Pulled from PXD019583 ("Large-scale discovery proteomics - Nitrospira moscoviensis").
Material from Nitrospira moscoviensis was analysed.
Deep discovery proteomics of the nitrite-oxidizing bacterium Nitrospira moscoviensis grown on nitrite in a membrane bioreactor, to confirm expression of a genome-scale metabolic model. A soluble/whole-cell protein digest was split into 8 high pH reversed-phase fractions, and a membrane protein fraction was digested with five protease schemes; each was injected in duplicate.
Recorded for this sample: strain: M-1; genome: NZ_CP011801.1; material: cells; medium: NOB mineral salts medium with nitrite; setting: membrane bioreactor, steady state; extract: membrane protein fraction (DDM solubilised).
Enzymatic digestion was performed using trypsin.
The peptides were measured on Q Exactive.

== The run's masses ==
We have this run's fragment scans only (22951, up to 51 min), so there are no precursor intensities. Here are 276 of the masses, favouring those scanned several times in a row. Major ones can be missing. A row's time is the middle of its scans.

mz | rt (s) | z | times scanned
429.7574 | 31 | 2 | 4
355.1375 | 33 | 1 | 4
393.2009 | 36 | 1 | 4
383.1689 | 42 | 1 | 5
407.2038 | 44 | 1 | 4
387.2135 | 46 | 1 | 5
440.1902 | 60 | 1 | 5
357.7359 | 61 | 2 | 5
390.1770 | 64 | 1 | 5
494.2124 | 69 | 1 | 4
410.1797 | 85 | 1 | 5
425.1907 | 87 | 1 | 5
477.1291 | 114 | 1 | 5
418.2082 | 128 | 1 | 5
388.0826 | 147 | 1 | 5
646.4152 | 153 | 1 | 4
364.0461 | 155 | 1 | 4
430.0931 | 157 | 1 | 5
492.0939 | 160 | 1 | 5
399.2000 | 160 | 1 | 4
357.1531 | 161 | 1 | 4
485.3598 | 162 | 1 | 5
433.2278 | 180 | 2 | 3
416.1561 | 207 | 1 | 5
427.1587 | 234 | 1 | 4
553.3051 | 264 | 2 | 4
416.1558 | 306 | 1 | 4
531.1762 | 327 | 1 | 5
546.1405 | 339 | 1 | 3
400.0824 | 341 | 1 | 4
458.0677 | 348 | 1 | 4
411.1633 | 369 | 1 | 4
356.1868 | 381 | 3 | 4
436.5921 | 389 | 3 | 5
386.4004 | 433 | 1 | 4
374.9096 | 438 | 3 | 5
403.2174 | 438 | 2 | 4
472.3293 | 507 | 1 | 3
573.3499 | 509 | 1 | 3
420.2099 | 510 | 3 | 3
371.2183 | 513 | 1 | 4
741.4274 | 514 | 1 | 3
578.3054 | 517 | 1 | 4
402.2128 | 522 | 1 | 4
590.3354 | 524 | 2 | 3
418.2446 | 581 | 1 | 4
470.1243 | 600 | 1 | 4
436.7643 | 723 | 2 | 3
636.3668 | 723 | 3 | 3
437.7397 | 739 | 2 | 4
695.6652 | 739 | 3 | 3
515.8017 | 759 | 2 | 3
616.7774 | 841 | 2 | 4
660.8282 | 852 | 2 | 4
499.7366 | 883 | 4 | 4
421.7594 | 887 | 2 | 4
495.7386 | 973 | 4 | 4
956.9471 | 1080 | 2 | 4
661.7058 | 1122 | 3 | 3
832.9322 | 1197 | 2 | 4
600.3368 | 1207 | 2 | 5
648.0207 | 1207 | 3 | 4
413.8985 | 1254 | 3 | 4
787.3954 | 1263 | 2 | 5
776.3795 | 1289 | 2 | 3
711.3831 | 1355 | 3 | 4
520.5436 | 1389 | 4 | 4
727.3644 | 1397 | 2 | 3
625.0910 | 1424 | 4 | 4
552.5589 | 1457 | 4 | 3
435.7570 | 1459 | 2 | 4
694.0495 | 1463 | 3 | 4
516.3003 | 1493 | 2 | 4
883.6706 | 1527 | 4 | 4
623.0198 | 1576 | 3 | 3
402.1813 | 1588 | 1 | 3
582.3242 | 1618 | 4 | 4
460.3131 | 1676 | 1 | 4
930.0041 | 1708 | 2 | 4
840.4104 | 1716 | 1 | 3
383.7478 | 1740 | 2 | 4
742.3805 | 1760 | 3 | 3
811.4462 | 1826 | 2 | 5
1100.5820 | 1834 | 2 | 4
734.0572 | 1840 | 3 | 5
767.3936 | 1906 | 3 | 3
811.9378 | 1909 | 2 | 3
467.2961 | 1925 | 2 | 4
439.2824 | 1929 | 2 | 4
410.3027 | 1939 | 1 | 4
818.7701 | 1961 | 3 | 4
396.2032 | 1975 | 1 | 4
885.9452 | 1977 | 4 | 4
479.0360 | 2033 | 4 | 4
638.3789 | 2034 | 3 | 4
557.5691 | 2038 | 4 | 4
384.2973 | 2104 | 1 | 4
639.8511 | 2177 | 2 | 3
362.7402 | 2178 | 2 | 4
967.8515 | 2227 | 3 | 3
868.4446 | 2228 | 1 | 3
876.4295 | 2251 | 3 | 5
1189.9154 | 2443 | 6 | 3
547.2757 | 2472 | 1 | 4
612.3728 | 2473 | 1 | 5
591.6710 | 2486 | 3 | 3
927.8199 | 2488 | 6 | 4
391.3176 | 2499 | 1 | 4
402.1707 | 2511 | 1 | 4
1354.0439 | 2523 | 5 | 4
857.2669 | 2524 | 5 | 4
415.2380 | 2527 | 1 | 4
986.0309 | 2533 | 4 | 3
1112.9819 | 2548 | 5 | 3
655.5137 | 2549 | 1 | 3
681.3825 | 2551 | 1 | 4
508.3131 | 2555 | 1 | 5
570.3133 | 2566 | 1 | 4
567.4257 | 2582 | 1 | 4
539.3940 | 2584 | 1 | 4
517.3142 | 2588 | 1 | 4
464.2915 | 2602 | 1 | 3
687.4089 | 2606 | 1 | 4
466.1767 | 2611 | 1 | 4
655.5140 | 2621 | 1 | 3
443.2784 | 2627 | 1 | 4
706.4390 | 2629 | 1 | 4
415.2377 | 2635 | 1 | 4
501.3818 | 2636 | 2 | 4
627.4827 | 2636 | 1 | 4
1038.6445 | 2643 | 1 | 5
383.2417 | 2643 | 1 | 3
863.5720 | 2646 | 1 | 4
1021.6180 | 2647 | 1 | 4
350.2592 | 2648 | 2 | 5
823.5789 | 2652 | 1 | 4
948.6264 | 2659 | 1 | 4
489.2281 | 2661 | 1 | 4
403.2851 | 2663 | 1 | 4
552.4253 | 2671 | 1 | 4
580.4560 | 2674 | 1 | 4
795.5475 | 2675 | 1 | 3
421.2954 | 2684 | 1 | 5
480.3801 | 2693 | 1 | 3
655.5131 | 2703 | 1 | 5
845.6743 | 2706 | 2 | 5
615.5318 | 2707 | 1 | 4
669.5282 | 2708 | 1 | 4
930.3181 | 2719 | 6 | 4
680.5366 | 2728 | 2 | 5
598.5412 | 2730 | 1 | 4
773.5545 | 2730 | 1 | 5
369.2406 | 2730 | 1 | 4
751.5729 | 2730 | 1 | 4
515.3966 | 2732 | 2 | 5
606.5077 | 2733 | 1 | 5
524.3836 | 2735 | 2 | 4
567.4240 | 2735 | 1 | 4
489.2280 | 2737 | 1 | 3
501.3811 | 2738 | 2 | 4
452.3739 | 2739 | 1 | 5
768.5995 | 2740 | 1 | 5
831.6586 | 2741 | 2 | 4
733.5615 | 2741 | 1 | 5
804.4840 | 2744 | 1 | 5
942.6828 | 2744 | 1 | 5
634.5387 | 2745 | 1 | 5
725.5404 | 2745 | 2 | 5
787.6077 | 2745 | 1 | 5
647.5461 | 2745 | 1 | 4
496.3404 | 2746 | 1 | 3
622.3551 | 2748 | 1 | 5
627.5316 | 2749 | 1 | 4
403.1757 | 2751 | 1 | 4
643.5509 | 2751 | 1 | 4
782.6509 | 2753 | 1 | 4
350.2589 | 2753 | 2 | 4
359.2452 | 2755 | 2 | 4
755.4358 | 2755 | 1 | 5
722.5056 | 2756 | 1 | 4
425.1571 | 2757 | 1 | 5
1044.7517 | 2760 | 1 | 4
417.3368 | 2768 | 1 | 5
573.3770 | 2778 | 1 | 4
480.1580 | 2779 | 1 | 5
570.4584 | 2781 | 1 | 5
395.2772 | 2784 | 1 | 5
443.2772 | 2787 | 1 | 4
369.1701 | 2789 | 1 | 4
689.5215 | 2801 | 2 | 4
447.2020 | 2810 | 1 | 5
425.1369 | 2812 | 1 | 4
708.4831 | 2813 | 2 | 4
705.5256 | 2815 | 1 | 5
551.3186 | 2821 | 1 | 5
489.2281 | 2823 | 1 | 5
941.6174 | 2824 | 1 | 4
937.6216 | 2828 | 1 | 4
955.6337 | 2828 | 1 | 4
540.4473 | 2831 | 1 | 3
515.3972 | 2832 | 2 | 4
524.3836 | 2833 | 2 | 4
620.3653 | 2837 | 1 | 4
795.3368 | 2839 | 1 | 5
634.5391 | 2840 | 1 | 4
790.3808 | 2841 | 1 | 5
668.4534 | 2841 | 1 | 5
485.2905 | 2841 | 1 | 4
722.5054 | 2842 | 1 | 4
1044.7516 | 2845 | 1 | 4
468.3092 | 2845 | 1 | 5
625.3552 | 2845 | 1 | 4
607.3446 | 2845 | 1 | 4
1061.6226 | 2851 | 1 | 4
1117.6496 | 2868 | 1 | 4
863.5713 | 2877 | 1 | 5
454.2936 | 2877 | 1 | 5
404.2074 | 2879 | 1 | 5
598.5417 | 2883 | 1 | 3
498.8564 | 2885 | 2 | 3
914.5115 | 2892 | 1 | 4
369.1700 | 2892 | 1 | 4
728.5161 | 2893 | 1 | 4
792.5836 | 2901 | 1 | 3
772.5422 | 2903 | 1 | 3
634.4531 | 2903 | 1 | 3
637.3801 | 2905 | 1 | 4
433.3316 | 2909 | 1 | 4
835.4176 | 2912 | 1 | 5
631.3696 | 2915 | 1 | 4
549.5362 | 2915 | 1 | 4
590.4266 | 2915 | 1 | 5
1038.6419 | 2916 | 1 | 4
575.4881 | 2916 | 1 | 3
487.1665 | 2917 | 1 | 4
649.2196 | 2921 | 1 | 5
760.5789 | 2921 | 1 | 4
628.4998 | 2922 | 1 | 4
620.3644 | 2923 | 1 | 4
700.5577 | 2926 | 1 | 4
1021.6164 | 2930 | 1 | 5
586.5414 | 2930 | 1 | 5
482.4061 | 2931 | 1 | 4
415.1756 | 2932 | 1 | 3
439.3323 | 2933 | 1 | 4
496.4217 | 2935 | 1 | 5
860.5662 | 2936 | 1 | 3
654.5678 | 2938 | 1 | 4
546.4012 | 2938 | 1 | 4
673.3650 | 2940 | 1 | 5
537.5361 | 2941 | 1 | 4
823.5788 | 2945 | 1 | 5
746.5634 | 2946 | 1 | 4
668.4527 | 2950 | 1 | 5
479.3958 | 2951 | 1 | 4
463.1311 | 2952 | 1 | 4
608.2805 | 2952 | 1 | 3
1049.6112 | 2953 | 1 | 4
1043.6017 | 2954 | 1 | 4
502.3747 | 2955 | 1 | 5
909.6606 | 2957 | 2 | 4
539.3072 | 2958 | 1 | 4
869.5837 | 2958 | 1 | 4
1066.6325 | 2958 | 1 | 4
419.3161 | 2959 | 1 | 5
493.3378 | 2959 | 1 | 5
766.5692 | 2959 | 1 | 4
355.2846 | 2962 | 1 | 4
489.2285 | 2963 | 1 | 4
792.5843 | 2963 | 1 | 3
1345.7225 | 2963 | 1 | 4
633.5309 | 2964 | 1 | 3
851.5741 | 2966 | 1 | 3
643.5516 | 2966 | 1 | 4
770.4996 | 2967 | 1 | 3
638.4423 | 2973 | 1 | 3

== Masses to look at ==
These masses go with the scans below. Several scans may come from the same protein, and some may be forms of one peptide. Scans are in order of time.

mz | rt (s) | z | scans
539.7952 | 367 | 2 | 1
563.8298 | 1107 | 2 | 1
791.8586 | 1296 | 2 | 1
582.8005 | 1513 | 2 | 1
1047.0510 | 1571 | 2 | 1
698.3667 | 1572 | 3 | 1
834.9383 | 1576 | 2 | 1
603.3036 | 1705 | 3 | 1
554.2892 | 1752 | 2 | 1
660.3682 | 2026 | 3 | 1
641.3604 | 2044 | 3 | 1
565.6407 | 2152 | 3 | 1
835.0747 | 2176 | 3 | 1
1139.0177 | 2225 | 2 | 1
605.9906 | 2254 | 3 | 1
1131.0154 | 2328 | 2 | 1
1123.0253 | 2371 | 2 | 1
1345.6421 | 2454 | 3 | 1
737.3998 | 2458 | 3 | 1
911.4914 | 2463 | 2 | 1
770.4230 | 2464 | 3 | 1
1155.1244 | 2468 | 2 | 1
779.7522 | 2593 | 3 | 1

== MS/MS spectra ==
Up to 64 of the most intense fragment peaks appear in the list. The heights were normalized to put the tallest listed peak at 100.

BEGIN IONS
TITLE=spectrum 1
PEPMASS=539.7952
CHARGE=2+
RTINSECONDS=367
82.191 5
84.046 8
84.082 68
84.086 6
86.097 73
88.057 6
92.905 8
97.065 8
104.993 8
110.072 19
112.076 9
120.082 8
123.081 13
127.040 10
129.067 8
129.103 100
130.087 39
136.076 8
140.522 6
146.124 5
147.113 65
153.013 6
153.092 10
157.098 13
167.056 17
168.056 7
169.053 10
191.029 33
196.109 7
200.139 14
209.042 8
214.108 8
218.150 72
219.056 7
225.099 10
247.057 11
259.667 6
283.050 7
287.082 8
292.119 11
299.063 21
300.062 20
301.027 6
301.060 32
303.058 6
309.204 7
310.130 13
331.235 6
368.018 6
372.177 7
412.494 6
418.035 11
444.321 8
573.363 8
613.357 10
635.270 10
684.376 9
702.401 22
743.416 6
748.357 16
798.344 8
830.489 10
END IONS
Proposed peptide: M[+15.9949]TKEELIAK
Confidence: confident, 99%
Protein: HU, DNA-binding transcriptional regulator, beta subunit (hupB, A0A0K2G735)
Annotation:
- 147.113: y1
- 218.150: y2
- 331.235: y3
- 444.321: y4
- 573.363: y5
- 702.401: y6
- 830.489: y7
- 635.270: b5
- 748.357: b6
- 129.103: y1-H2O
- 130.087: y1-NH3
- 200.139: y2-H2O
- 372.177: internal-EEL
- 84.046: E-H2O immonium
- 84.082: K-NH3 immonium
- 86.097: L/I immonium

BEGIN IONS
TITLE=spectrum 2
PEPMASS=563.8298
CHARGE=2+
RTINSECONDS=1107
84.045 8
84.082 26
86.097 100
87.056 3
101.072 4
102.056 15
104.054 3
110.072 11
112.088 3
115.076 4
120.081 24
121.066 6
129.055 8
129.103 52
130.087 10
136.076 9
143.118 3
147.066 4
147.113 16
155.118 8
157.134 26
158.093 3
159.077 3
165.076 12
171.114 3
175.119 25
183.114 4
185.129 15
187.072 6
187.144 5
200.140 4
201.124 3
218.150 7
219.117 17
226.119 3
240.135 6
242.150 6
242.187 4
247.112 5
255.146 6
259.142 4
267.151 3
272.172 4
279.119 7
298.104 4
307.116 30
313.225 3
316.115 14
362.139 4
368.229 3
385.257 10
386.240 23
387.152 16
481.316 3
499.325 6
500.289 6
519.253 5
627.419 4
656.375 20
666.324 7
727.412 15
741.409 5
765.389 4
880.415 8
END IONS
Proposed peptide: [+27.9949]-TGEALKIPAAK
Confidence: fairly confident, 85%
Close rivals: anything else (doubtful, 15%)
Protein: HU, DNA-binding transcriptional regulator, beta subunit (hupB, A0A0K2G735)
Annotation:
- 147.113: y1
- 218.150: y2
- 386.240: y4
- 499.325: y5
- 627.419: y6
- 187.072: b2
- 316.115: b3
- 387.152: b4
- 741.409: b7
- 129.103: y1-H2O
- 130.087: y1-NH3
- 200.140: y2-H2O
- 201.124: y2-NH3
- 368.229: y4-H2O
- 298.104: b3-H2O
- 102.056: a1
- 159.077: a2
- 240.135: internal-PAA
- 313.225: internal-ALK
- 84.045: E-H2O immonium
- 84.082: K-NH3 immonium
- 86.097: L/I immonium

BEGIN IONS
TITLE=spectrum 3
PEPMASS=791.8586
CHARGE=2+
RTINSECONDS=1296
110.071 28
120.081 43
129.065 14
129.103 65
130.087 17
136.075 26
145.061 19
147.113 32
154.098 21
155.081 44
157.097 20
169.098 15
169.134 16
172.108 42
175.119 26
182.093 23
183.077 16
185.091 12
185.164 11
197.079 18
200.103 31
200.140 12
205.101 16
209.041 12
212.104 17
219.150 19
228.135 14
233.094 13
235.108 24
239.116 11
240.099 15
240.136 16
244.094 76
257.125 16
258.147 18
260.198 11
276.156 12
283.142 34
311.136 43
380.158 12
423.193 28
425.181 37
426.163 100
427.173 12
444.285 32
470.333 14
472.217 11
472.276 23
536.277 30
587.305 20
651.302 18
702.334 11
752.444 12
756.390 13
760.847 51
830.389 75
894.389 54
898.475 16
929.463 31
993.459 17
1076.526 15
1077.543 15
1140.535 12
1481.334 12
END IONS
Proposed peptide: QAGADFVGADDLM[+15.9949]EK
Confidence: confident, 99%
Protein: Large ribosomal subunit protein uL1 (rplA, A0A0K2G9K8)
Annotation:
- 147.113: y1
- 276.156: y2
- 423.193: y3
- 536.277: y4
- 651.302: y5
- 894.389: y8
- 993.459: y9
- 1140.535: y10
- 200.103: b2
- 257.125: b3
- 129.103: y1-H2O
- 130.087: y1-NH3
- 258.147: y2-H2O
- 472.276: y4-CH4SO
- 587.305: y5-CH4SO
- 702.334: y6-CH4SO
- 830.389: y8-CH4SO
- 929.463: y9-CH4SO
- 1076.526: y10-CH4SO
- 182.093: b2-H2O
- 183.077: b2-NH3
- 239.116: b3-H2O
- 240.099: b3-NH3
- 311.136: b4-NH3
- 425.181: b5-H2O
- 426.163: b5-NH3
- 172.108: a2
- 228.135: internal-VGA
- 244.094: internal-GAD
- 120.081: F immonium

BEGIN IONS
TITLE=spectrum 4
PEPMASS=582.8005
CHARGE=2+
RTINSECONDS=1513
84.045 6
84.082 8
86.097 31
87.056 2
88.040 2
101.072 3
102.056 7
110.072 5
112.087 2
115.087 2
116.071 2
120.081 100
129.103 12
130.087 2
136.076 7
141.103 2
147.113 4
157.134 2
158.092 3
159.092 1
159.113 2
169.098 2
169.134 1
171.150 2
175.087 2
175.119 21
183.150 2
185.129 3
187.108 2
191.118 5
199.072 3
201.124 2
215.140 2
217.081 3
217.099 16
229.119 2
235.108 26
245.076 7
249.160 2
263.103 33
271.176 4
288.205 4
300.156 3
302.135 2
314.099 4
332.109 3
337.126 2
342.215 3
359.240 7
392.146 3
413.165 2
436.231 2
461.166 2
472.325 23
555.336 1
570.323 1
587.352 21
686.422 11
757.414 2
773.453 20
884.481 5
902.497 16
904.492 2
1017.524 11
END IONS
Proposed peptide: FDESVDLALR
Confidence: confident, 99%
Protein: Large ribosomal subunit protein uL1 (rplA, A0A0K2G9K8)
Annotation:
- 175.119: y1
- 288.205: y2
- 359.240: y3
- 472.325: y4
- 587.352: y5
- 686.422: y6
- 773.453: y7
- 902.497: y8
- 1017.524: y9
- 263.103: b2
- 392.146: b3
- 158.092: y1-NH3
- 271.176: y2-NH3
- 342.215: y3-NH3
- 570.323: y5-NH3
- 884.481: y8-H2O
- 461.166: b4-H2O
- 235.108: a2
- 157.134: internal-LA-CO
- 159.113: internal-SV-CO
- 169.098: internal-SV-H2O
- 185.129: internal-LA
- 187.108: internal-SV
- 199.072: internal-ES-H2O
- 201.124: internal-DL-CO
- 217.081: internal-ES
- 229.119: internal-DL
- 245.076: internal-DE
- 300.156: internal-DLA
- 302.135: internal-SVD
- 314.099: internal-DES-H2O
- 332.109: internal-DES
- 84.045: E-H2O immonium
- 86.097: L/I immonium
- 88.040: D immonium
- 102.056: E immonium
- 112.087: R-NH3 immonium
- 120.081: F immonium

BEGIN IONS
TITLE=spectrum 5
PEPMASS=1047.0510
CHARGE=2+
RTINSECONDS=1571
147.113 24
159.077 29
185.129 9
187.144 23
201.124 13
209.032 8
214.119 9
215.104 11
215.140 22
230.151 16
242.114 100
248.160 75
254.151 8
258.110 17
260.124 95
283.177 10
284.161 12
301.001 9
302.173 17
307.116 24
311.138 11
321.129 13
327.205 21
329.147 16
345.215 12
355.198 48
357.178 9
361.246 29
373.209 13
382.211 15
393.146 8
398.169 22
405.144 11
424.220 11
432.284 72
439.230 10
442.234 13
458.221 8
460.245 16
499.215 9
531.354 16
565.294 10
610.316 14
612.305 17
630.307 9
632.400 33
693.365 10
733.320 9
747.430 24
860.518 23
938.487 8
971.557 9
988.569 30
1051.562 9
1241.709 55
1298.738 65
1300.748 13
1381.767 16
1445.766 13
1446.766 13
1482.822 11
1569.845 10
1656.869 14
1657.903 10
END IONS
Proposed peptide: SATISSTM[+15.9949]GPGVQLDTVALTK
Confidence: confident, 99%
Protein: Large ribosomal subunit protein uL1 (rplA, A0A0K2G9K8)
Annotation:
- 147.113: y1
- 248.160: y2
- 361.246: y3
- 432.284: y4
- 531.354: y5
- 632.400: y6
- 747.430: y7
- 860.518: y8
- 988.569: y9
- 1241.709: y12
- 1298.738: y13
- 1445.766: y14
- 159.077: b2
- 260.124: b3
- 373.209: b4
- 460.245: b5
- 230.151: y2-H2O
- 971.557: y9-NH3
- 1381.767: y14-CH4SO
- 1482.822: y15-CH4SO
- 1569.845: y16-CH4SO
- 242.114: b3-H2O
- 355.198: b4-H2O
- 442.234: b5-H2O
- 630.307: b7-H2O
- 345.215: a4
- 185.129: internal-AL
- 187.144: internal-TI-CO
- 201.124: internal-IS
- 215.140: internal-TI
- 254.151: internal-PGV
- 284.161: internal-TIS-H2O
- 302.173: internal-TIS
- 357.178: internal-QLD
- 382.211: internal-PGVQ
- 393.146: internal-STM[+15.9949]G
- 1446.766: y14 isotope

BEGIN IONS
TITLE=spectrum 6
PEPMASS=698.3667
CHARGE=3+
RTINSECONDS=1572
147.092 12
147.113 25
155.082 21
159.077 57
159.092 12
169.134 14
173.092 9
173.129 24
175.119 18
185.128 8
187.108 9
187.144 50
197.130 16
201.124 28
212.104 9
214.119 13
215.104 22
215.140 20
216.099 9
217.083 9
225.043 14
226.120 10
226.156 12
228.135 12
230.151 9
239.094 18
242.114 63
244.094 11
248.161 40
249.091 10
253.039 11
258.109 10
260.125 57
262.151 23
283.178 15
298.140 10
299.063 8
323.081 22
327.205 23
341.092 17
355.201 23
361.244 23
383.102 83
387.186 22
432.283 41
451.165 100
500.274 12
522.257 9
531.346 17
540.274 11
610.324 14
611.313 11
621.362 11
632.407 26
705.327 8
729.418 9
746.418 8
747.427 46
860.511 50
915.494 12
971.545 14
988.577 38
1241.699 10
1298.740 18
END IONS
Same neutral mass as scan 5, at another charge and at about the same time. Recurring here: scan 5's y4, y5, y6, y7, y8, y9, y12 and y13.
Proposed peptide: SATISSTM[+15.9949]GPGVQLDTVALTK
Confidence: confident, 99%
Protein: Large ribosomal subunit protein uL1 (rplA, A0A0K2G9K8)
Annotation:
- 147.113: y1
- 248.161: y2
- 361.244: y3
- 432.283: y4
- 531.346: y5
- 632.407: y6
- 747.427: y7
- 860.511: y8
- 988.577: y9
- 1241.699: y12
- 621.362: y12^2
- 1298.740: y13
- 159.077: b2
- 260.125: b3
- 230.151: y2-H2O
- 729.418: y7-H2O
- 971.545: y9-NH3
- 242.114: b3-H2O
- 355.201: b4-H2O
- 155.082: internal-GP
- 173.092: internal-AT
- 173.129: internal-IS-CO
- 185.128: internal-AL
- 187.144: internal-TI-CO
- 197.130: internal-TI-H2O
- 201.124: internal-IS
- 212.104: internal-GPG
- 215.140: internal-TI
- 217.083: internal-DT
- 228.135: internal-VQ
- 249.091: internal-TM[+15.9949]
- 387.186: internal-DTVA
- 610.324: internal-PGVQLD

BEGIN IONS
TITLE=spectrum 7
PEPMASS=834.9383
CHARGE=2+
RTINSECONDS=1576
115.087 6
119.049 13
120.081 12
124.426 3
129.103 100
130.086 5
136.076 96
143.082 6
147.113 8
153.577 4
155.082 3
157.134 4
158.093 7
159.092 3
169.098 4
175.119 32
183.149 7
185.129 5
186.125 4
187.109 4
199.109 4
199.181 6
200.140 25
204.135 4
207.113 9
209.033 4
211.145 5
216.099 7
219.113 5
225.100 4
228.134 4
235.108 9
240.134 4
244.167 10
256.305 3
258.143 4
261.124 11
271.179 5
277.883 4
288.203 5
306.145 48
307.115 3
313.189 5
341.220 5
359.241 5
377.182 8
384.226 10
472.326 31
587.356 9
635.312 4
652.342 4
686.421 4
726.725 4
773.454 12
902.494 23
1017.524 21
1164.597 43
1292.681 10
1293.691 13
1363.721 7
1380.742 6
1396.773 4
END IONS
Compared with scan 4, the neutral mass is about 504.28 Da heavier. The peaks in common include that scan's y2, y3, y4, y5, y6, y7, y8 and y9.
Proposed peptide: AAYAKFDESVDLALR
Confidence: confident, 99%
Protein: Large ribosomal subunit protein uL1 (rplA, A0A0K2G9K8)
Annotation:
- 175.119: y1
- 288.203: y2
- 359.241: y3
- 472.326: y4
- 587.356: y5
- 686.421: y6
- 773.454: y7
- 902.494: y8
- 1017.524: y9
- 1164.597: y10
- 1292.681: y11
- 1363.721: y12
- 143.082: b2
- 306.145: b3
- 377.182: b4
- 652.342: b6
- 158.093: y1-NH3
- 271.179: y2-NH3
- 115.087: a2
- 157.134: internal-LA-CO
- 169.098: internal-SV-H2O
- 185.129: internal-LA
- 187.109: internal-SV
- 200.140: internal-AK
- 207.113: internal-AY-CO
- 235.108: internal-AY
- 120.081: F immonium
- 136.076: Y immonium
- 1293.691: y11 isotope

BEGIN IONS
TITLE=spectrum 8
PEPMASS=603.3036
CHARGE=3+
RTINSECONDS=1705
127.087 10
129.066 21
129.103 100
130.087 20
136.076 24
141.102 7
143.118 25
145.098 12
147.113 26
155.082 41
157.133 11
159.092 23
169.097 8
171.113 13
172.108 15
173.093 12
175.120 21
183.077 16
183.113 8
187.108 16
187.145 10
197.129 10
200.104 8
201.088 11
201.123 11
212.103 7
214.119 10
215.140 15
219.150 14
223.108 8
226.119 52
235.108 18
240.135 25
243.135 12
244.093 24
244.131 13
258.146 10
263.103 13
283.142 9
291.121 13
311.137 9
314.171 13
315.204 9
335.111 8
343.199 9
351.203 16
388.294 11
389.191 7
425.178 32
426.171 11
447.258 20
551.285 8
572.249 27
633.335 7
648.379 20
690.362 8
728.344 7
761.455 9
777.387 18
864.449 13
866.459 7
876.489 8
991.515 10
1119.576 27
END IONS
Against scan 3, the neutral mass is about 225.19 Da heavier. Shared peaks include that scan's b2 and y1. Moved by the same mass: that scan's y3 to 648.379 (y5 here), y4 to 761.455 (y6 here), y5 to 876.489 (y7 here), y8 to 1119.576 (y10 here).
Proposed peptide: QAGADFVGADDLMEKIK
Confidence: confident, 99%
Protein: Large ribosomal subunit protein uL1 (rplA, A0A0K2G9K8)
Annotation:
- 147.113: y1
- 388.294: y3
- 648.379: y5
- 761.455: y6
- 876.489: y7
- 991.515: y8
- 1119.576: y10
- 200.104: b2
- 129.103: y1-H2O
- 130.087: y1-NH3
- 551.285: y10-H2O^2
- 183.077: b2-NH3
- 311.137: b4-NH3
- 425.178: b5-H2O
- 572.249: b6-H2O
- 728.344: b8-H2O
- 172.108: a2
- 244.093: internal-GAD

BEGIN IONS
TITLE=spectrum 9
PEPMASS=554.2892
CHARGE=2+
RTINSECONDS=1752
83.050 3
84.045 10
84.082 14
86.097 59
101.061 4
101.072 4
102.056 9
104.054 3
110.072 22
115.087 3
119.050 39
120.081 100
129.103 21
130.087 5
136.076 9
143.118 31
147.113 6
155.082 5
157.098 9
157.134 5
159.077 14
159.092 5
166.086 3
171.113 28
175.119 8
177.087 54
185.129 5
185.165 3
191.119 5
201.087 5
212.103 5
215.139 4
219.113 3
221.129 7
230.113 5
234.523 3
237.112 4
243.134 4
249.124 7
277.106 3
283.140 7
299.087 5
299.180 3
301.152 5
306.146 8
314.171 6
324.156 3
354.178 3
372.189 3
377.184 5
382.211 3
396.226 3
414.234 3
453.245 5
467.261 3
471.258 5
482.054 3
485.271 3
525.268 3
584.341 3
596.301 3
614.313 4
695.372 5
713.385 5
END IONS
Proposed peptide: VAAGTALEAFTG
Confidence: confident, 99%
Protein: HU, DNA-binding transcriptional regulator, beta subunit (hupB, A0A0K2G735)
Annotation:
- 177.087: y2
- 324.156: y3
- 171.113: b2
- 471.258: b6
- 584.341: b7
- 713.385: b8
- 159.077: y2-H2O
- 306.146: y3-H2O
- 377.184: y4-H2O
- 382.211: b5-H2O
- 453.245: b6-H2O
- 695.372: b8-H2O
- 143.118: a2
- 157.134: internal-AL-CO
- 185.129: internal-AL
- 191.119: internal-AF-CO
- 201.087: internal-EA
- 212.103: internal-AGT-H2O
- 215.139: internal-LE-CO
- 219.113: internal-AF
- 221.129: internal-FT-CO
- 230.113: internal-AGT
- 243.134: internal-LE
- 249.124: internal-FT
- 301.152: internal-AAGT
- 314.171: internal-ALE
- 84.045: E-H2O immonium
- 86.097: L/I immonium
- 102.056: E immonium
- 120.081: F immonium

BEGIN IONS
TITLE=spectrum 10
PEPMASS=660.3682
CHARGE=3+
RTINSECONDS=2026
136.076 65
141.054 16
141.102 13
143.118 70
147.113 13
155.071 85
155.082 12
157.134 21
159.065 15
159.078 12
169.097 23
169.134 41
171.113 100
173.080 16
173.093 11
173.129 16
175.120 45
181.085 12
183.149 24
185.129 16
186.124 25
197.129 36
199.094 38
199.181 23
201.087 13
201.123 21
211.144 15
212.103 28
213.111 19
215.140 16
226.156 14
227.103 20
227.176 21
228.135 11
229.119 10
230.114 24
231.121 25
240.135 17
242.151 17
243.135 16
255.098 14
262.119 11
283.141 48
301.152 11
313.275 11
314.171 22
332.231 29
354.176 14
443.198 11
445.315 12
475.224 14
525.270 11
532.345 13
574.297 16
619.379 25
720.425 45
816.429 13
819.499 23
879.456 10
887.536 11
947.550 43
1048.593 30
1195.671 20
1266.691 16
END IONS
Against scan 9, this peptide measures about 871.52 Da heavier. Shared peaks include that scan's b2. Moved by the same mass: that scan's y2 to 1048.593 (y10 here), y3 to 1195.671 (y11 here).
Proposed peptide: VAAGTALEAFTGAVTSSLK[+57.0215]K
Confidence: fairly confident, 85%
Close rivals: anything else (doubtful, 15%)
Protein: HU, DNA-binding transcriptional regulator, beta subunit (hupB, A0A0K2G735)
Annotation:
- 147.113: y1
- 332.231: y2
- 445.315: y3
- 532.345: y4
- 619.379: y5
- 720.425: y6
- 819.499: y7
- 947.550: y9
- 1048.593: y10
- 1195.671: y11
- 1266.691: y12
- 171.113: b2
- 242.151: b3
- 143.118: a2
- 212.103: internal-AGT-H2O
- 228.135: internal-GAV
- 230.114: internal-AGT
- 301.152: internal-AAGT
- 314.171: internal-ALE

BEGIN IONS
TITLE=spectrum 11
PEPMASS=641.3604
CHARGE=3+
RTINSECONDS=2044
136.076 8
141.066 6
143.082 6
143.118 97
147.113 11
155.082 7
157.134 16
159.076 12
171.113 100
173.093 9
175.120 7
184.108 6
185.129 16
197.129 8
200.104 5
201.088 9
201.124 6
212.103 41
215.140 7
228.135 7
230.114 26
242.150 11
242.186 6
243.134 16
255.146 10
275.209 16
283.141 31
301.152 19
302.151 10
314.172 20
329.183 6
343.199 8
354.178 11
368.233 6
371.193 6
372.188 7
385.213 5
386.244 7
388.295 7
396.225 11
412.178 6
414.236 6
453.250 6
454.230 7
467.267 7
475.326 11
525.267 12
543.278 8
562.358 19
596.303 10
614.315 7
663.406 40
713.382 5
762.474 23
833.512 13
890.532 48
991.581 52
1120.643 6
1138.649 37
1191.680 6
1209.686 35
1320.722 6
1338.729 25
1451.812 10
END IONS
Relative to scan 10, this peptide measures about 57.02 Da lighter. The peaks in common include scan 10's b2, b3 and y1. Moved by the same mass: that scan's y2 to 275.209, y3 to 388.295, y4 to 475.326, y5 to 562.358, y6 to 663.406.
Proposed peptide: VAAGTALEAFTGAVTSSLKK
Confidence: confident, 99%
Protein: HU, DNA-binding transcriptional regulator, beta subunit (hupB, A0A0K2G735)
Annotation:
- 147.113: y1
- 275.209: y2
- 388.295: y3
- 475.326: y4
- 562.358: y5
- 663.406: y6
- 762.474: y7
- 833.512: y8
- 890.532: y9
- 991.581: y10
- 1138.649: y11
- 1209.686: y12
- 1338.729: y13
- 1451.812: y14
- 171.113: b2
- 242.150: b3
- 713.382: b8
- 1120.643: y11-H2O
- 1191.680: y12-H2O
- 1320.722: y13-H2O
- 453.250: b6-H2O
- 143.118: a2
- 141.066: internal-GT-H2O
- 143.082: internal-AA
- 155.082: internal-TA-H2O
- 157.134: internal-AL-CO
- 159.076: internal-GT
- 173.093: internal-TA
- 185.129: internal-AL
- 200.104: internal-AAG
- 201.088: internal-EA
- 201.124: internal-VT
- 212.103: internal-AGT-H2O
- 215.140: internal-LE-CO
- 228.135: internal-GAV
- 230.114: internal-AGT
- 242.186: internal-LK
- 243.134: internal-LE
- 301.152: internal-AAGT
- 314.172: internal-ALE
- 329.183: internal-TGAV
- 343.199: internal-GTAL

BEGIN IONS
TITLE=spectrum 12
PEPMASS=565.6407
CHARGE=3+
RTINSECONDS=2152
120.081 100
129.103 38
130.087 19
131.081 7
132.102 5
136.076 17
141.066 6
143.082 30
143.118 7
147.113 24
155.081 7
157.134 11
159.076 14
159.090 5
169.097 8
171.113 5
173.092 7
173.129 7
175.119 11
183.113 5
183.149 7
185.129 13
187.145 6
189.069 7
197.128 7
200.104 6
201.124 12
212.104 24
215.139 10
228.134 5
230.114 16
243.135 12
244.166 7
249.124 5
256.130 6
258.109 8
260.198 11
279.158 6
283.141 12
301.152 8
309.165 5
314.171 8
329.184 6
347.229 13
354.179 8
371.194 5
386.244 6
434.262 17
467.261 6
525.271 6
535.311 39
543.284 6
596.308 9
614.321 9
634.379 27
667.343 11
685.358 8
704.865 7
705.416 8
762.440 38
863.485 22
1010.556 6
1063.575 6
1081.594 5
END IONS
Proposed peptide: AAGTALEAFTGAVTSSLK
Confidence: confident, 99%
Protein: HU, DNA-binding transcriptional regulator, beta subunit (hupB, A0A0K2G735)
Annotation:
- 147.113: y1
- 260.198: y2
- 347.229: y3
- 434.262: y4
- 535.311: y5
- 634.379: y6
- 705.416: y7
- 762.440: y8
- 863.485: y9
- 1010.556: y10
- 1081.594: y11
- 143.082: b2
- 200.104: b3
- 301.152: b4
- 614.321: b7
- 685.358: b8
- 129.103: y1-H2O
- 130.087: y1-NH3
- 1063.575: y11-H2O
- 283.141: b4-H2O
- 354.179: b5-H2O
- 467.261: b6-H2O
- 596.308: b7-H2O
- 667.343: b8-H2O
- 131.081: internal-GT-CO
- 141.066: internal-GT-H2O
- 143.118: internal-AV-CO
- 155.081: internal-TA-H2O
- 157.134: internal-AL-CO
- 159.076: internal-GT
- 171.113: internal-AV
- 173.092: internal-TA
- 173.129: internal-VT-CO
- 183.113: internal-VT-H2O
- 185.129: internal-AL
- 201.124: internal-VT
- 212.104: internal-AGT-H2O
- 215.139: internal-LE-CO
- 228.134: internal-GAV
- 230.114: internal-AGT
- 243.135: internal-LE
- 249.124: internal-FT
- 314.171: internal-ALE
- 329.184: internal-TGAV
- 120.081: F immonium

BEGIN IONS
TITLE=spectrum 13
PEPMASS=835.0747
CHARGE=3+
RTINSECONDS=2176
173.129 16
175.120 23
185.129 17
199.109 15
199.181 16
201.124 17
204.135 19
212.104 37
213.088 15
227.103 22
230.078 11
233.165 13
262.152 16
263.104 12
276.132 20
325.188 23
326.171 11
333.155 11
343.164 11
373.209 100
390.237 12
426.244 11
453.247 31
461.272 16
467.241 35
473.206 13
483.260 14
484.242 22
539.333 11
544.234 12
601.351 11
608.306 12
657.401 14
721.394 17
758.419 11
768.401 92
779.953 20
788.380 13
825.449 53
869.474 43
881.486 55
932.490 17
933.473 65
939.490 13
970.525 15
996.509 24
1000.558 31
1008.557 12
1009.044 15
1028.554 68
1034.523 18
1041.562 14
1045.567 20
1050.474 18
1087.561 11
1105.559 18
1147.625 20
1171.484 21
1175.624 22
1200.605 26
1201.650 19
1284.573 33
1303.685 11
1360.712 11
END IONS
Proposed peptide: IKGGWMDFDYAIATPDLM[+15.9949]ASVGK with an M+1 precursor
Confidence: confident, 99%
Protein: Large ribosomal subunit protein uL1 (rplA, A0A0K2G9K8)
Annotation:
- 204.135: y2
- 390.237: y4
- 461.272: y5
- 608.306: y6
- 721.394: y7
- 933.473: y9
- 467.241: y9^2
- 1034.523: y10
- 1105.559: y11
- 788.380: b7
- 1050.474: b9
- 1284.573: b11
- 373.209: y4-NH3
- 869.474: y9-CH4SO
- 970.525: y10-CH4SO
- 1041.562: y11-CH4SO
- 326.171: internal-PDL
- 473.206: internal-PDLM[+15.9949]

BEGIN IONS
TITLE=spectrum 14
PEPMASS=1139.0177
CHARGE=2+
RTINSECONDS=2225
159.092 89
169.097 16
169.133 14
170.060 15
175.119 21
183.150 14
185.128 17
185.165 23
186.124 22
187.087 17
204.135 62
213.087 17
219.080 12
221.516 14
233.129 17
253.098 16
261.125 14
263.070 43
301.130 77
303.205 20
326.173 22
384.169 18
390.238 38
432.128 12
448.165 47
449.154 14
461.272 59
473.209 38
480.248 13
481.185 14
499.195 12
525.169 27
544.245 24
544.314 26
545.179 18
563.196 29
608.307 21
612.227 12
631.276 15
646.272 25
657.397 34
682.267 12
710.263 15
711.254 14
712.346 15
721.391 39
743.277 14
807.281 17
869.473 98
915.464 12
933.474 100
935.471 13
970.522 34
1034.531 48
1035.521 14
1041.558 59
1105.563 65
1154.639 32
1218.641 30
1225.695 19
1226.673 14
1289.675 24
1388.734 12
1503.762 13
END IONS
Proposed peptide: GGWM[+15.9949]DFDYAIATPDLM[+15.9949]ASVGK
Confidence: confident, 99%
Protein: Large ribosomal subunit protein uL1 (rplA, A0A0K2G9K8)
Annotation:
- 204.135: y2
- 303.205: y3
- 390.238: y4
- 461.272: y5
- 608.307: y6
- 721.391: y7
- 933.474: y9
- 1034.531: y10
- 1105.563: y11
- 1218.641: y12
- 1289.675: y13
- 301.130: b3
- 448.165: b4
- 563.196: b5
- 710.263: b6
- 186.124: y2-H2O
- 544.314: y6-CH4SO
- 657.397: y7-CH4SO
- 869.473: y9-CH4SO
- 915.464: y9-H2O
- 970.522: y10-CH4SO
- 1041.558: y11-CH4SO
- 1154.639: y12-CH4SO
- 384.169: b4-CH4SO
- 499.195: b5-CH4SO
- 545.179: b5-H2O
- 807.281: b7-H2O
- 682.267: a6
- 185.128: internal-AI
- 213.087: internal-PD
- 219.080: internal-M[+15.9949]A
- 263.070: internal-M[+15.9949]D
- 326.173: internal-PDL
- 449.154: internal-WM[+15.9949]D
- 473.209: internal-PDLM[+15.9949]
- 525.169: internal-M[+15.9949]DFD
- 544.245: internal-PDLM[+15.9949]A
- 631.276: internal-PDLM[+15.9949]AS
- 159.092: W immonium

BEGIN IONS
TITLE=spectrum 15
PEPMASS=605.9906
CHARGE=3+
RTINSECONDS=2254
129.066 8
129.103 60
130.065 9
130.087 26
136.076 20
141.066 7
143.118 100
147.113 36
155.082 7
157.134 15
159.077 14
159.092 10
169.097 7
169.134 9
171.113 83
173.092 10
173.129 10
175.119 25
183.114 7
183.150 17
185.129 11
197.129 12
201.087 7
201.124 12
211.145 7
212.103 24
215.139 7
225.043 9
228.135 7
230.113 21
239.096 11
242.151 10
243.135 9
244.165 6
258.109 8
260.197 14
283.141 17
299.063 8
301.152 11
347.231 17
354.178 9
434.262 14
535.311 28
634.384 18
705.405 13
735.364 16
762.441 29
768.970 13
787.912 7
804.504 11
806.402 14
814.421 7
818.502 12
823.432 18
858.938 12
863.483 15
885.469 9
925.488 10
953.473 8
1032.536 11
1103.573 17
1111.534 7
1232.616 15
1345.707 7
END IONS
Against scan 11, the neutral mass is about 106.11 Da lighter. Recurring here: scan 11's b2, b3 and y1. Shifted by that mass: that scan's y13 to 1232.616 (y12 here), y14 to 1345.707 (y13 here).
Proposed peptide: VAAGTALEAFTGAVTSSLK plus a sodium ion in place of a proton (+21.982 Da), site not determined
Confidence: fairly confident, 90%
Protein: HU, DNA-binding transcriptional regulator, beta subunit (hupB, A0A0K2G735)
Annotation:
- 147.113: y1
- 260.197: y2
- 347.231: y3
- 434.262: y4
- 535.311: y5
- 634.384: y6
- 705.405: y7
- 762.441: y8
- 863.483: y9
- 1232.616: y12
- 1345.707: y13
- 787.912: y16^2
- 823.432: y17^2
- 858.938: y18^2
- 171.113: b2
- 242.151: b3
- 735.364: b8
- 806.402: b9
- 953.473: b10
- 1111.534: b12
- 129.103: y1-H2O
- 130.087: y1-NH3
- 814.421: y17-H2O^2
- 143.118: a2
- 129.066: internal-AG
- 141.066: internal-GT-H2O
- 155.082: internal-TA-H2O
- 157.134: internal-AL-CO
- 159.077: internal-GT
- 173.092: internal-TA
- 173.129: internal-VT-CO
- 183.114: internal-VT-H2O
- 185.129: internal-AL
- 201.124: internal-VT
- 212.103: internal-AGT-H2O
- 228.135: internal-GAV
- 230.113: internal-AGT
- 301.152: internal-AAGT

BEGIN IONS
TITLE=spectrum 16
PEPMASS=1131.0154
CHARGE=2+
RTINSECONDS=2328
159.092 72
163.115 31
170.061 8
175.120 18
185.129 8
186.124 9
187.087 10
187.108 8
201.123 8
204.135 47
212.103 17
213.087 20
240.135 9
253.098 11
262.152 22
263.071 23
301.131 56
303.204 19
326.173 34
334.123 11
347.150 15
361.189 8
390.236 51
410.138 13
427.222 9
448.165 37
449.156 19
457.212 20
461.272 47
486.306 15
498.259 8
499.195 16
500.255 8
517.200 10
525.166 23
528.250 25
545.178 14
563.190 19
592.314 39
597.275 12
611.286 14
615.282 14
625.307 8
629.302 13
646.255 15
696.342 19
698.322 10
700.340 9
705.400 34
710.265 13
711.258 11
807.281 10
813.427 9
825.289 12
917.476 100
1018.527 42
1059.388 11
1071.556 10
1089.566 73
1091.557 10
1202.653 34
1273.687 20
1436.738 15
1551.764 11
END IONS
Relative to scan 14, the neutral mass is about 16.00 Da lighter. The peaks in common include that scan's b3, b4, b5, b6, y2, y3, y4 and y5. Moved by the same mass: that scan's y6 to 592.314, y7 to 705.400, y9 to 917.476, y10 to 1018.527, y11 to 1089.566.
Proposed peptide: GGWM[+15.9949]DFDYAIATPDLMASVGK
Confidence: confident, 99%
Protein: Large ribosomal subunit protein uL1 (rplA, A0A0K2G9K8)
Annotation:
- 204.135: y2
- 303.204: y3
- 390.236: y4
- 461.272: y5
- 592.314: y6
- 705.400: y7
- 917.476: y9
- 1018.527: y10
- 1089.566: y11
- 1202.653: y12
- 1273.687: y13
- 1436.738: y14
- 1551.764: y15
- 301.131: b3
- 448.165: b4
- 563.190: b5
- 710.265: b6
- 825.289: b7
- 1059.388: b9
- 186.124: y2-H2O
- 187.108: y2-NH3
- 1071.556: y11-H2O
- 499.195: b5-CH4SO
- 545.178: b5-H2O
- 807.281: b7-H2O
- 185.129: internal-AI
- 213.087: internal-PD
- 263.071: internal-M[+15.9949]D
- 326.173: internal-PDL
- 334.123: internal-WM[+15.9949]
- 410.138: internal-M[+15.9949]DF
- 427.222: internal-TPDL
- 457.212: internal-PDLM
- 525.166: internal-M[+15.9949]DFD
- 528.250: internal-PDLMA
- 615.282: internal-PDLMAS
- 159.092: W immonium

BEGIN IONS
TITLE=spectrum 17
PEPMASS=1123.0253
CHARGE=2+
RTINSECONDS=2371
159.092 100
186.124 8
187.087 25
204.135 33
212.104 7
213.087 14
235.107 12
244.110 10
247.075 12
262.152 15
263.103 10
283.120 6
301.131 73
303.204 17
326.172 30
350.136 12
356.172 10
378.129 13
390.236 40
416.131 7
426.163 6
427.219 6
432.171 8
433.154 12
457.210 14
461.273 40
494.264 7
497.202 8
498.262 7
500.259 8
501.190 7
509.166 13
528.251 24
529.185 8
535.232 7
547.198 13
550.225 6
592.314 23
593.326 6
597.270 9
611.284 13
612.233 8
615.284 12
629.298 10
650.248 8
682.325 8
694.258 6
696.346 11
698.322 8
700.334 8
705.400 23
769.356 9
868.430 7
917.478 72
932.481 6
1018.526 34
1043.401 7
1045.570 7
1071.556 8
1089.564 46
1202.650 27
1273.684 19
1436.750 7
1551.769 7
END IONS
Against scan 16, the neutral mass is about 15.98 Da lighter. The peaks in common include that scan's y7, y9, y10, y11, y12, y13, y14 and y15. Shifted by that mass: scan 16's b5 to 547.198, b9 to 1043.401.
Proposed peptide: GGWMDFDYAIATPDLMASVGK
Confidence: confident, 99%
Protein: Large ribosomal subunit protein uL1 (rplA, A0A0K2G9K8)
Annotation:
- 204.135: y2
- 303.204: y3
- 390.236: y4
- 461.273: y5
- 592.314: y6
- 705.400: y7
- 917.478: y9
- 1018.526: y10
- 1089.564: y11
- 1202.650: y12
- 1273.684: y13
- 1436.750: y14
- 1551.769: y15
- 301.131: b3
- 432.171: b4
- 547.198: b5
- 1043.401: b9
- 186.124: y2-H2O
- 1071.556: y11-H2O
- 283.120: b3-H2O
- 529.185: b5-H2O
- 213.087: internal-PD
- 235.107: internal-YA
- 244.110: internal-GW
- 247.075: internal-MD
- 263.103: internal-DF
- 326.172: internal-PDL
- 350.136: internal-DYA
- 378.129: internal-DFD
- 427.219: internal-TPDL
- 433.154: internal-WMD
- 457.210: internal-PDLM
- 497.202: internal-FDYA
- 528.251: internal-PDLMA
- 615.284: internal-PDLMAS
- 159.092: W immonium

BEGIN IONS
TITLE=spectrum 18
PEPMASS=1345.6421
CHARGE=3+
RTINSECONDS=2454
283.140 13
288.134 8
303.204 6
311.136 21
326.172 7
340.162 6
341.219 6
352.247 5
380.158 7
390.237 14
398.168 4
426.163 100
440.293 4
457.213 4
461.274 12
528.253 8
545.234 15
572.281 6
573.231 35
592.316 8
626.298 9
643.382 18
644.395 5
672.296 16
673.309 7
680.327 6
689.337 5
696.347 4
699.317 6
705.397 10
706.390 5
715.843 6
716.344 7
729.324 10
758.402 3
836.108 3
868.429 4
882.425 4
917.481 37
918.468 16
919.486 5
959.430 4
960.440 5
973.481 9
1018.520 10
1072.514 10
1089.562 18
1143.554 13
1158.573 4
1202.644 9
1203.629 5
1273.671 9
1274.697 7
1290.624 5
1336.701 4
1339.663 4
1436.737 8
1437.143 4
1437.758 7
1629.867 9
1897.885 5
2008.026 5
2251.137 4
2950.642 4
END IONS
Proposed peptide: QAGADFVGADDLMEKIKGGWMDFDYAIATPDLMASVGK with an M+1 precursor
Confidence: leaning, 80%
Close rivals: Q[+0.9840]AGADFVGADDLMEKIKGGWMDFDYAIATPDLMASVGK (doubtful, 10%)
Deamidation and a 13C precursor both add about 1 Da.
Protein: Large ribosomal subunit protein uL1 (rplA, A0A0K2G9K8)
Annotation (first sequence):
- 303.204: y3
- 390.237: y4
- 461.274: y5
- 592.316: y6
- 705.397: y7
- 917.481: y9
- 1018.520: y10
- 1089.562: y11
- 1202.644: y12
- 1273.671: y13
- 1436.737: y14
- 689.337: b7
- 1072.514: y11-NH3
- 311.136: b4-NH3
- 426.163: b5-NH3
- 573.231: b6-NH3
- 672.296: b7-NH3
- 729.324: b8-NH3
- 326.172: internal-PDL
- 457.213: internal-PDLM
- 528.253: internal-PDLMA

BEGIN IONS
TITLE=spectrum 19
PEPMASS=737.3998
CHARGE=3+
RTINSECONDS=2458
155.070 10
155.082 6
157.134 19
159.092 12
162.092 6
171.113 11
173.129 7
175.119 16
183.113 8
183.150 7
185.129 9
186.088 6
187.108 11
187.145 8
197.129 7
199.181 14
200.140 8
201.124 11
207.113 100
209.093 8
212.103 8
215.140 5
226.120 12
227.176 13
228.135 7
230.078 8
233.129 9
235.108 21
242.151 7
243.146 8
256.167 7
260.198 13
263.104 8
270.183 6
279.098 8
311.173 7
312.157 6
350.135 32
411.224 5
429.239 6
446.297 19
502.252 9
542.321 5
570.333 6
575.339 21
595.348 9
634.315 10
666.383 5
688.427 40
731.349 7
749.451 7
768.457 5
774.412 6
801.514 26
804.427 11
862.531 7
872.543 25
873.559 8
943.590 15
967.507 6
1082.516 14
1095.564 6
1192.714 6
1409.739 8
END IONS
Proposed peptide: SFDVNKLYDNAAAIIESVIK
Confidence: confident, 99%
Protein: Large ribosomal subunit protein uL1 (rplA, A0A0K2G9K8)
Annotation:
- 260.198: y2
- 446.297: y4
- 575.339: y5
- 688.427: y6
- 801.514: y7
- 872.543: y8
- 943.590: y9
- 235.108: b2
- 350.135: b3
- 804.427: b7
- 967.507: b8
- 1082.516: b9
- 215.140: y4-NH3^2
- 207.113: a2
- 157.134: internal-AI-CO
- 185.129: internal-AI
- 186.088: internal-NA
- 187.108: internal-SV
- 199.181: internal-II-CO
- 227.176: internal-II
- 230.078: internal-DN
- 243.146: internal-NK
- 256.167: internal-AAI
- 263.104: internal-FD
- 279.098: internal-YD

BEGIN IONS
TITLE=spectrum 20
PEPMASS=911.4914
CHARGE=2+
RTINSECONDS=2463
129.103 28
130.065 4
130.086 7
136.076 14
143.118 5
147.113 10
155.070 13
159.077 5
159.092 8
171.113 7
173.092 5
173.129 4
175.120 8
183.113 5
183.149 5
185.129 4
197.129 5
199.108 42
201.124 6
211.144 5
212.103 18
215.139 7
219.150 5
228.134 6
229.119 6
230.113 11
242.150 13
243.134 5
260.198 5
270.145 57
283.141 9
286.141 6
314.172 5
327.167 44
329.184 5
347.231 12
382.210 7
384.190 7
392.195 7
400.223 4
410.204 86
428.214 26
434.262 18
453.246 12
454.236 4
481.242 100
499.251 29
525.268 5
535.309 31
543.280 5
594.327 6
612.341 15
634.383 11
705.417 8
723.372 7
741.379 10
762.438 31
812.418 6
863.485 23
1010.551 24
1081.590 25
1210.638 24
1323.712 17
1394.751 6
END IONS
Compared with scan 15, the neutral mass is about 6.02 Da heavier. Shared peaks include scan 15's y2, y3, y4, y5, y6, y7, y8 and y9. Shifted by that mass: scan 15's b8 to 741.379, b9 to 812.418.
Proposed peptide: [+27.9949]-VAAGTALEAFTGAVTSSLK
Confidence: fairly confident, 90%
Protein: HU, DNA-binding transcriptional regulator, beta subunit (hupB, A0A0K2G735)
Annotation:
- 147.113: y1
- 260.198: y2
- 347.231: y3
- 434.262: y4
- 535.309: y5
- 634.383: y6
- 705.417: y7
- 762.438: y8
- 863.485: y9
- 1010.551: y10
- 1081.590: y11
- 1210.638: y12
- 1323.712: y13
- 1394.751: y14
- 199.108: b2
- 270.145: b3
- 327.167: b4
- 428.214: b5
- 499.251: b6
- 612.341: b7
- 741.379: b8
- 812.418: b9
- 129.103: y1-H2O
- 130.086: y1-NH3
- 410.204: b5-H2O
- 481.242: b6-H2O
- 594.327: b7-H2O
- 723.372: b8-H2O
- 171.113: a2
- 242.150: a3
- 400.223: a5
- 159.077: internal-GT
- 173.092: internal-TA
- 173.129: internal-VT-CO
- 183.113: internal-VT-H2O
- 185.129: internal-AL
- 201.124: internal-VT
- 212.103: internal-AGT-H2O
- 215.139: internal-LE-CO
- 228.134: internal-GAV
- 230.113: internal-AGT
- 243.134: internal-LE
- 314.172: internal-ALE
- 329.184: internal-TGAV

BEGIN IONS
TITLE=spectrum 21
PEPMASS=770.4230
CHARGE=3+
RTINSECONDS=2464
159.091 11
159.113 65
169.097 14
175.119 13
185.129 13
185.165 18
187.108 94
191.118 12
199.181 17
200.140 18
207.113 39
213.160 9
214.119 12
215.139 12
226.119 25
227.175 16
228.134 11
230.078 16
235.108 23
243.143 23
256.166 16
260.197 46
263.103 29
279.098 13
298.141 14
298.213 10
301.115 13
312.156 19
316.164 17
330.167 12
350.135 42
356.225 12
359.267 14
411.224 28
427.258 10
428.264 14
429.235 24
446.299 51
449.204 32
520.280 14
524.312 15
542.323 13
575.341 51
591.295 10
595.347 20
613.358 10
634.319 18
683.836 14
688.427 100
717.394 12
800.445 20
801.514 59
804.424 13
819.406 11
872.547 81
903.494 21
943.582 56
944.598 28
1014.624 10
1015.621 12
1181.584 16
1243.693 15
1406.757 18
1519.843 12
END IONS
Against scan 19, the neutral mass is about 99.07 Da heavier. Recurring here: that scan's y2, y4, y5, y6, y7, y8 and y9. Shifted by that mass: scan 19's b3 to 449.204 (b4 here), b7 to 903.494 (b8 here), b9 to 1181.584 (b10 here).
Proposed peptide: VSFDVNKLYDNAAAIIESVIK
Confidence: confident, 99%
Protein: Large ribosomal subunit protein uL1 (rplA, A0A0K2G9K8)
Annotation:
- 260.197: y2
- 359.267: y3
- 446.299: y4
- 575.341: y5
- 688.427: y6
- 801.514: y7
- 872.547: y8
- 943.582: y9
- 1014.624: y10
- 1243.693: y12
- 1406.757: y13
- 1519.843: y14
- 187.108: b2
- 449.204: b4
- 903.494: b8
- 1181.584: b10
- 591.295: b10^2
- 683.836: b12^2
- 215.139: y4-NH3^2
- 428.264: y8-NH3^2
- 169.097: b2-H2O
- 316.164: b3-H2O
- 159.113: a2
- 185.129: internal-AI
- 185.165: internal-VI-CO
- 199.181: internal-II-CO
- 207.113: internal-SF-CO
- 213.160: internal-VI
- 214.119: internal-VN
- 227.175: internal-II
- 230.078: internal-DN
- 235.108: internal-SF
- 256.166: internal-AAI
- 263.103: internal-FD
- 279.098: internal-YD
- 298.213: internal-AII
- 301.115: internal-DNA
- 312.156: internal-IES-H2O
- 330.167: internal-IES
- 350.135: internal-SFD
- 427.258: internal-AIIE
- 429.235: internal-IESV
- 520.280: internal-KLYD
- 1015.621: y10 isotope

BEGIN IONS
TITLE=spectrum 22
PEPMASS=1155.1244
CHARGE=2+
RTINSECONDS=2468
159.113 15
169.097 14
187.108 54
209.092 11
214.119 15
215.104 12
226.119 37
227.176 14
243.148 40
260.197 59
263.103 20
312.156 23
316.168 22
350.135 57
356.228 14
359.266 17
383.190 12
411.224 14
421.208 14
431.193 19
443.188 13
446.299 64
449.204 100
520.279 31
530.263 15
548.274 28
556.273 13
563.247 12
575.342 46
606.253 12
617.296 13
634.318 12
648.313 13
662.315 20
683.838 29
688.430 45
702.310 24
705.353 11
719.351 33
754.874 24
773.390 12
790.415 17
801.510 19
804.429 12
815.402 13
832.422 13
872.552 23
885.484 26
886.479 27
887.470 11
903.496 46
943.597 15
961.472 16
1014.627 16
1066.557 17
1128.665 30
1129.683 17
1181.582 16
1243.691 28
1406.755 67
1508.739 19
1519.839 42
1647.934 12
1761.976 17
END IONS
Same neutral mass as scan 21, at another charge and at about the same time. Shared peaks include that scan's y5, y6, y7, y8, y10, y12, y13 and y14.
Proposed peptide: VSFDVNKLYDNAAAIIESVIK
Confidence: confident, 99%
Protein: Large ribosomal subunit protein uL1 (rplA, A0A0K2G9K8)
Annotation:
- 260.197: y2
- 359.266: y3
- 446.299: y4
- 575.342: y5
- 688.430: y6
- 801.510: y7
- 872.552: y8
- 1014.627: y10
- 1128.665: y11
- 1243.691: y12
- 1406.755: y13
- 1519.839: y14
- 1647.934: y15
- 1761.976: y16
- 187.108: b2
- 449.204: b4
- 548.274: b5
- 662.315: b6
- 790.415: b7
- 903.496: b8
- 1066.557: b9
- 1181.582: b10
- 648.313: b11^2
- 683.838: b12^2
- 719.351: b13^2
- 1508.739: b14
- 754.874: b14^2
- 169.097: b2-H2O
- 316.168: b3-H2O
- 431.193: b4-H2O
- 530.263: b5-H2O
- 773.390: b7-NH3
- 885.484: b8-H2O
- 159.113: a2
- 421.208: a4
- 520.279: a5
- 634.318: a6
- 214.119: internal-VN
- 215.104: internal-DV
- 227.176: internal-II
- 243.148: internal-NK
- 263.103: internal-FD
- 350.135: internal-SFD
- 356.228: internal-NKL

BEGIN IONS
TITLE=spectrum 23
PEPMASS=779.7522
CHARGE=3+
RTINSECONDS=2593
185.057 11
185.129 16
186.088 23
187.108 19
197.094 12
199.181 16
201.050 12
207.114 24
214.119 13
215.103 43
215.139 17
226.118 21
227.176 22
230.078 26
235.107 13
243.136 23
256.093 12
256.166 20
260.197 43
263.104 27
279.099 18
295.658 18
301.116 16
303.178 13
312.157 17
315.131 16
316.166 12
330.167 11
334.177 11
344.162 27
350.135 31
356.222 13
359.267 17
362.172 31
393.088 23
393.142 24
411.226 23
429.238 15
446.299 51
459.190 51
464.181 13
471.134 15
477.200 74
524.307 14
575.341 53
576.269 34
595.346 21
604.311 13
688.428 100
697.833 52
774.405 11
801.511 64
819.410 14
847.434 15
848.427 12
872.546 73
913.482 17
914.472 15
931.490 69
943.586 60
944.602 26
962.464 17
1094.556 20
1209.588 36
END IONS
Against scan 21, the neutral mass is about 27.99 Da heavier. Shared peaks include scan 21's y2, y3, y4, y5, y6, y7, y8 and y9. Shifted by that mass, divided by the ion's charge: that scan's b4 to 477.200, b8 to 931.490, b10 to 1209.588, b12^2 to 697.833.
Proposed peptide: [+27.9949]-VSFDVNKLYDNAAAIIESVIK
Confidence: leaning, 80%
Close rivals: VS[+27.9949]FDVNKLYDNAAAIIESVIK (doubtful, 5%); anything else (doubtful, 15%)
The fragments leave the site open.
Protein: Large ribosomal subunit protein uL1 (rplA, A0A0K2G9K8)
Annotation (first sequence):
- 260.197: y2
- 359.267: y3
- 446.299: y4
- 575.341: y5
- 688.428: y6
- 801.511: y7
- 872.546: y8
- 943.586: y9
- 215.103: b2
- 362.172: b3
- 477.200: b4
- 576.269: b5
- 931.490: b8
- 1094.556: b9
- 1209.588: b10
- 697.833: b12^2
- 215.139: y4-NH3^2
- 197.094: b2-H2O
- 344.162: b3-H2O
- 459.190: b4-H2O
- 913.482: b8-H2O
- 914.472: b8-NH3
- 187.108: a2
- 334.177: a3
- 185.129: internal-AI
- 186.088: internal-NA
- 199.181: internal-II-CO
- 207.114: internal-SF-CO
- 214.119: internal-VN
- 227.176: internal-II
- 230.078: internal-DN
- 235.107: internal-SF
- 243.136: internal-IE
- 256.166: internal-AAI
- 263.104: internal-FD
- 279.099: internal-YD
- 301.116: internal-DNA
- 312.157: internal-IES-H2O
- 330.167: internal-IES
- 350.135: internal-SFD
- 356.222: internal-IIE
- 393.142: internal-YDN
- 429.238: internal-IESV
- 464.181: internal-YDNA

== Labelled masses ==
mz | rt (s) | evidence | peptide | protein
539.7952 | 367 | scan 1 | M[+15.9949]TKEELIAK | hupB
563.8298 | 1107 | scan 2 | [+27.9949]-TGEALKIPAAK | hupB
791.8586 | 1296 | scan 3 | QAGADFVGADDLM[+15.9949]EK | rplA
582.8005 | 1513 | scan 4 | FDESVDLALR | rplA
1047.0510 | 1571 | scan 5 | SATISSTM[+15.9949]GPGVQLDTVALTK | rplA
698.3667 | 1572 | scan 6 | SATISSTM[+15.9949]GPGVQLDTVALTK | rplA
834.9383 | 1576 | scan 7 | AAYAKFDESVDLALR | rplA
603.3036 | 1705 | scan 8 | QAGADFVGADDLMEKIK | rplA
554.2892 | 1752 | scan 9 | VAAGTALEAFTG | hupB
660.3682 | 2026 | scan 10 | VAAGTALEAFTGAVTSSLK[+57.0215]K | hupB
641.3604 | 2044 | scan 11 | VAAGTALEAFTGAVTSSLKK | hupB
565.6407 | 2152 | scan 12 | AAGTALEAFTGAVTSSLK | hupB
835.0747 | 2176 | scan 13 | IKGGWMDFDYAIATPDLM[+15.9949]ASVGK with an M+1 precursor | rplA
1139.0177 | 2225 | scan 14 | GGWM[+15.9949]DFDYAIATPDLM[+15.9949]ASVGK | rplA
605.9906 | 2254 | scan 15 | VAAGTALEAFTGAVTSSLK with a sodium ion in place of a proton (+21.982 Da) (unlocalised) | hupB
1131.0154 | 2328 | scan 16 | GGWM[+15.9949]DFDYAIATPDLMASVGK | rplA
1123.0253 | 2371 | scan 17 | GGWMDFDYAIATPDLMASVGK | rplA
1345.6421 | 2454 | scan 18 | QAGADFVGADDLMEKIKGGWMDFDYAIATPDLMASVGK with an M+1 precursor (uncertain) | rplA
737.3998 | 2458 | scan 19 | SFDVNKLYDNAAAIIESVIK | rplA
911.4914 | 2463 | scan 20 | [+27.9949]-VAAGTALEAFTGAVTSSLK | hupB
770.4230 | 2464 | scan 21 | VSFDVNKLYDNAAAIIESVIK | rplA
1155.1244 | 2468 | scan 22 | VSFDVNKLYDNAAAIIESVIK | rplA
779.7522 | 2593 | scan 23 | [+27.9949]-VSFDVNKLYDNAAAIIESVIK (site uncertain) | rplA

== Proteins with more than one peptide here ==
- Scans 1, 2, 9, 10, 11, 12, 15 and 20: 6 peptides of HU, DNA-binding transcriptional regulator, beta subunit (hupB, A0A0K2G735). These scans cover residues 1-9, 19-38 and 65-75 of its 90 residues.
- Scans 3, 4, 5, 6, 7, 8, 13, 14, 16, 17, 18, 19, 21, 22 and 23: 10 peptides of Large ribosomal subunit protein uL1 (rplA, A0A0K2G9K8). These scans cover residues 29-43, 85-122, 174-194 and 207-227 of its 230 residues.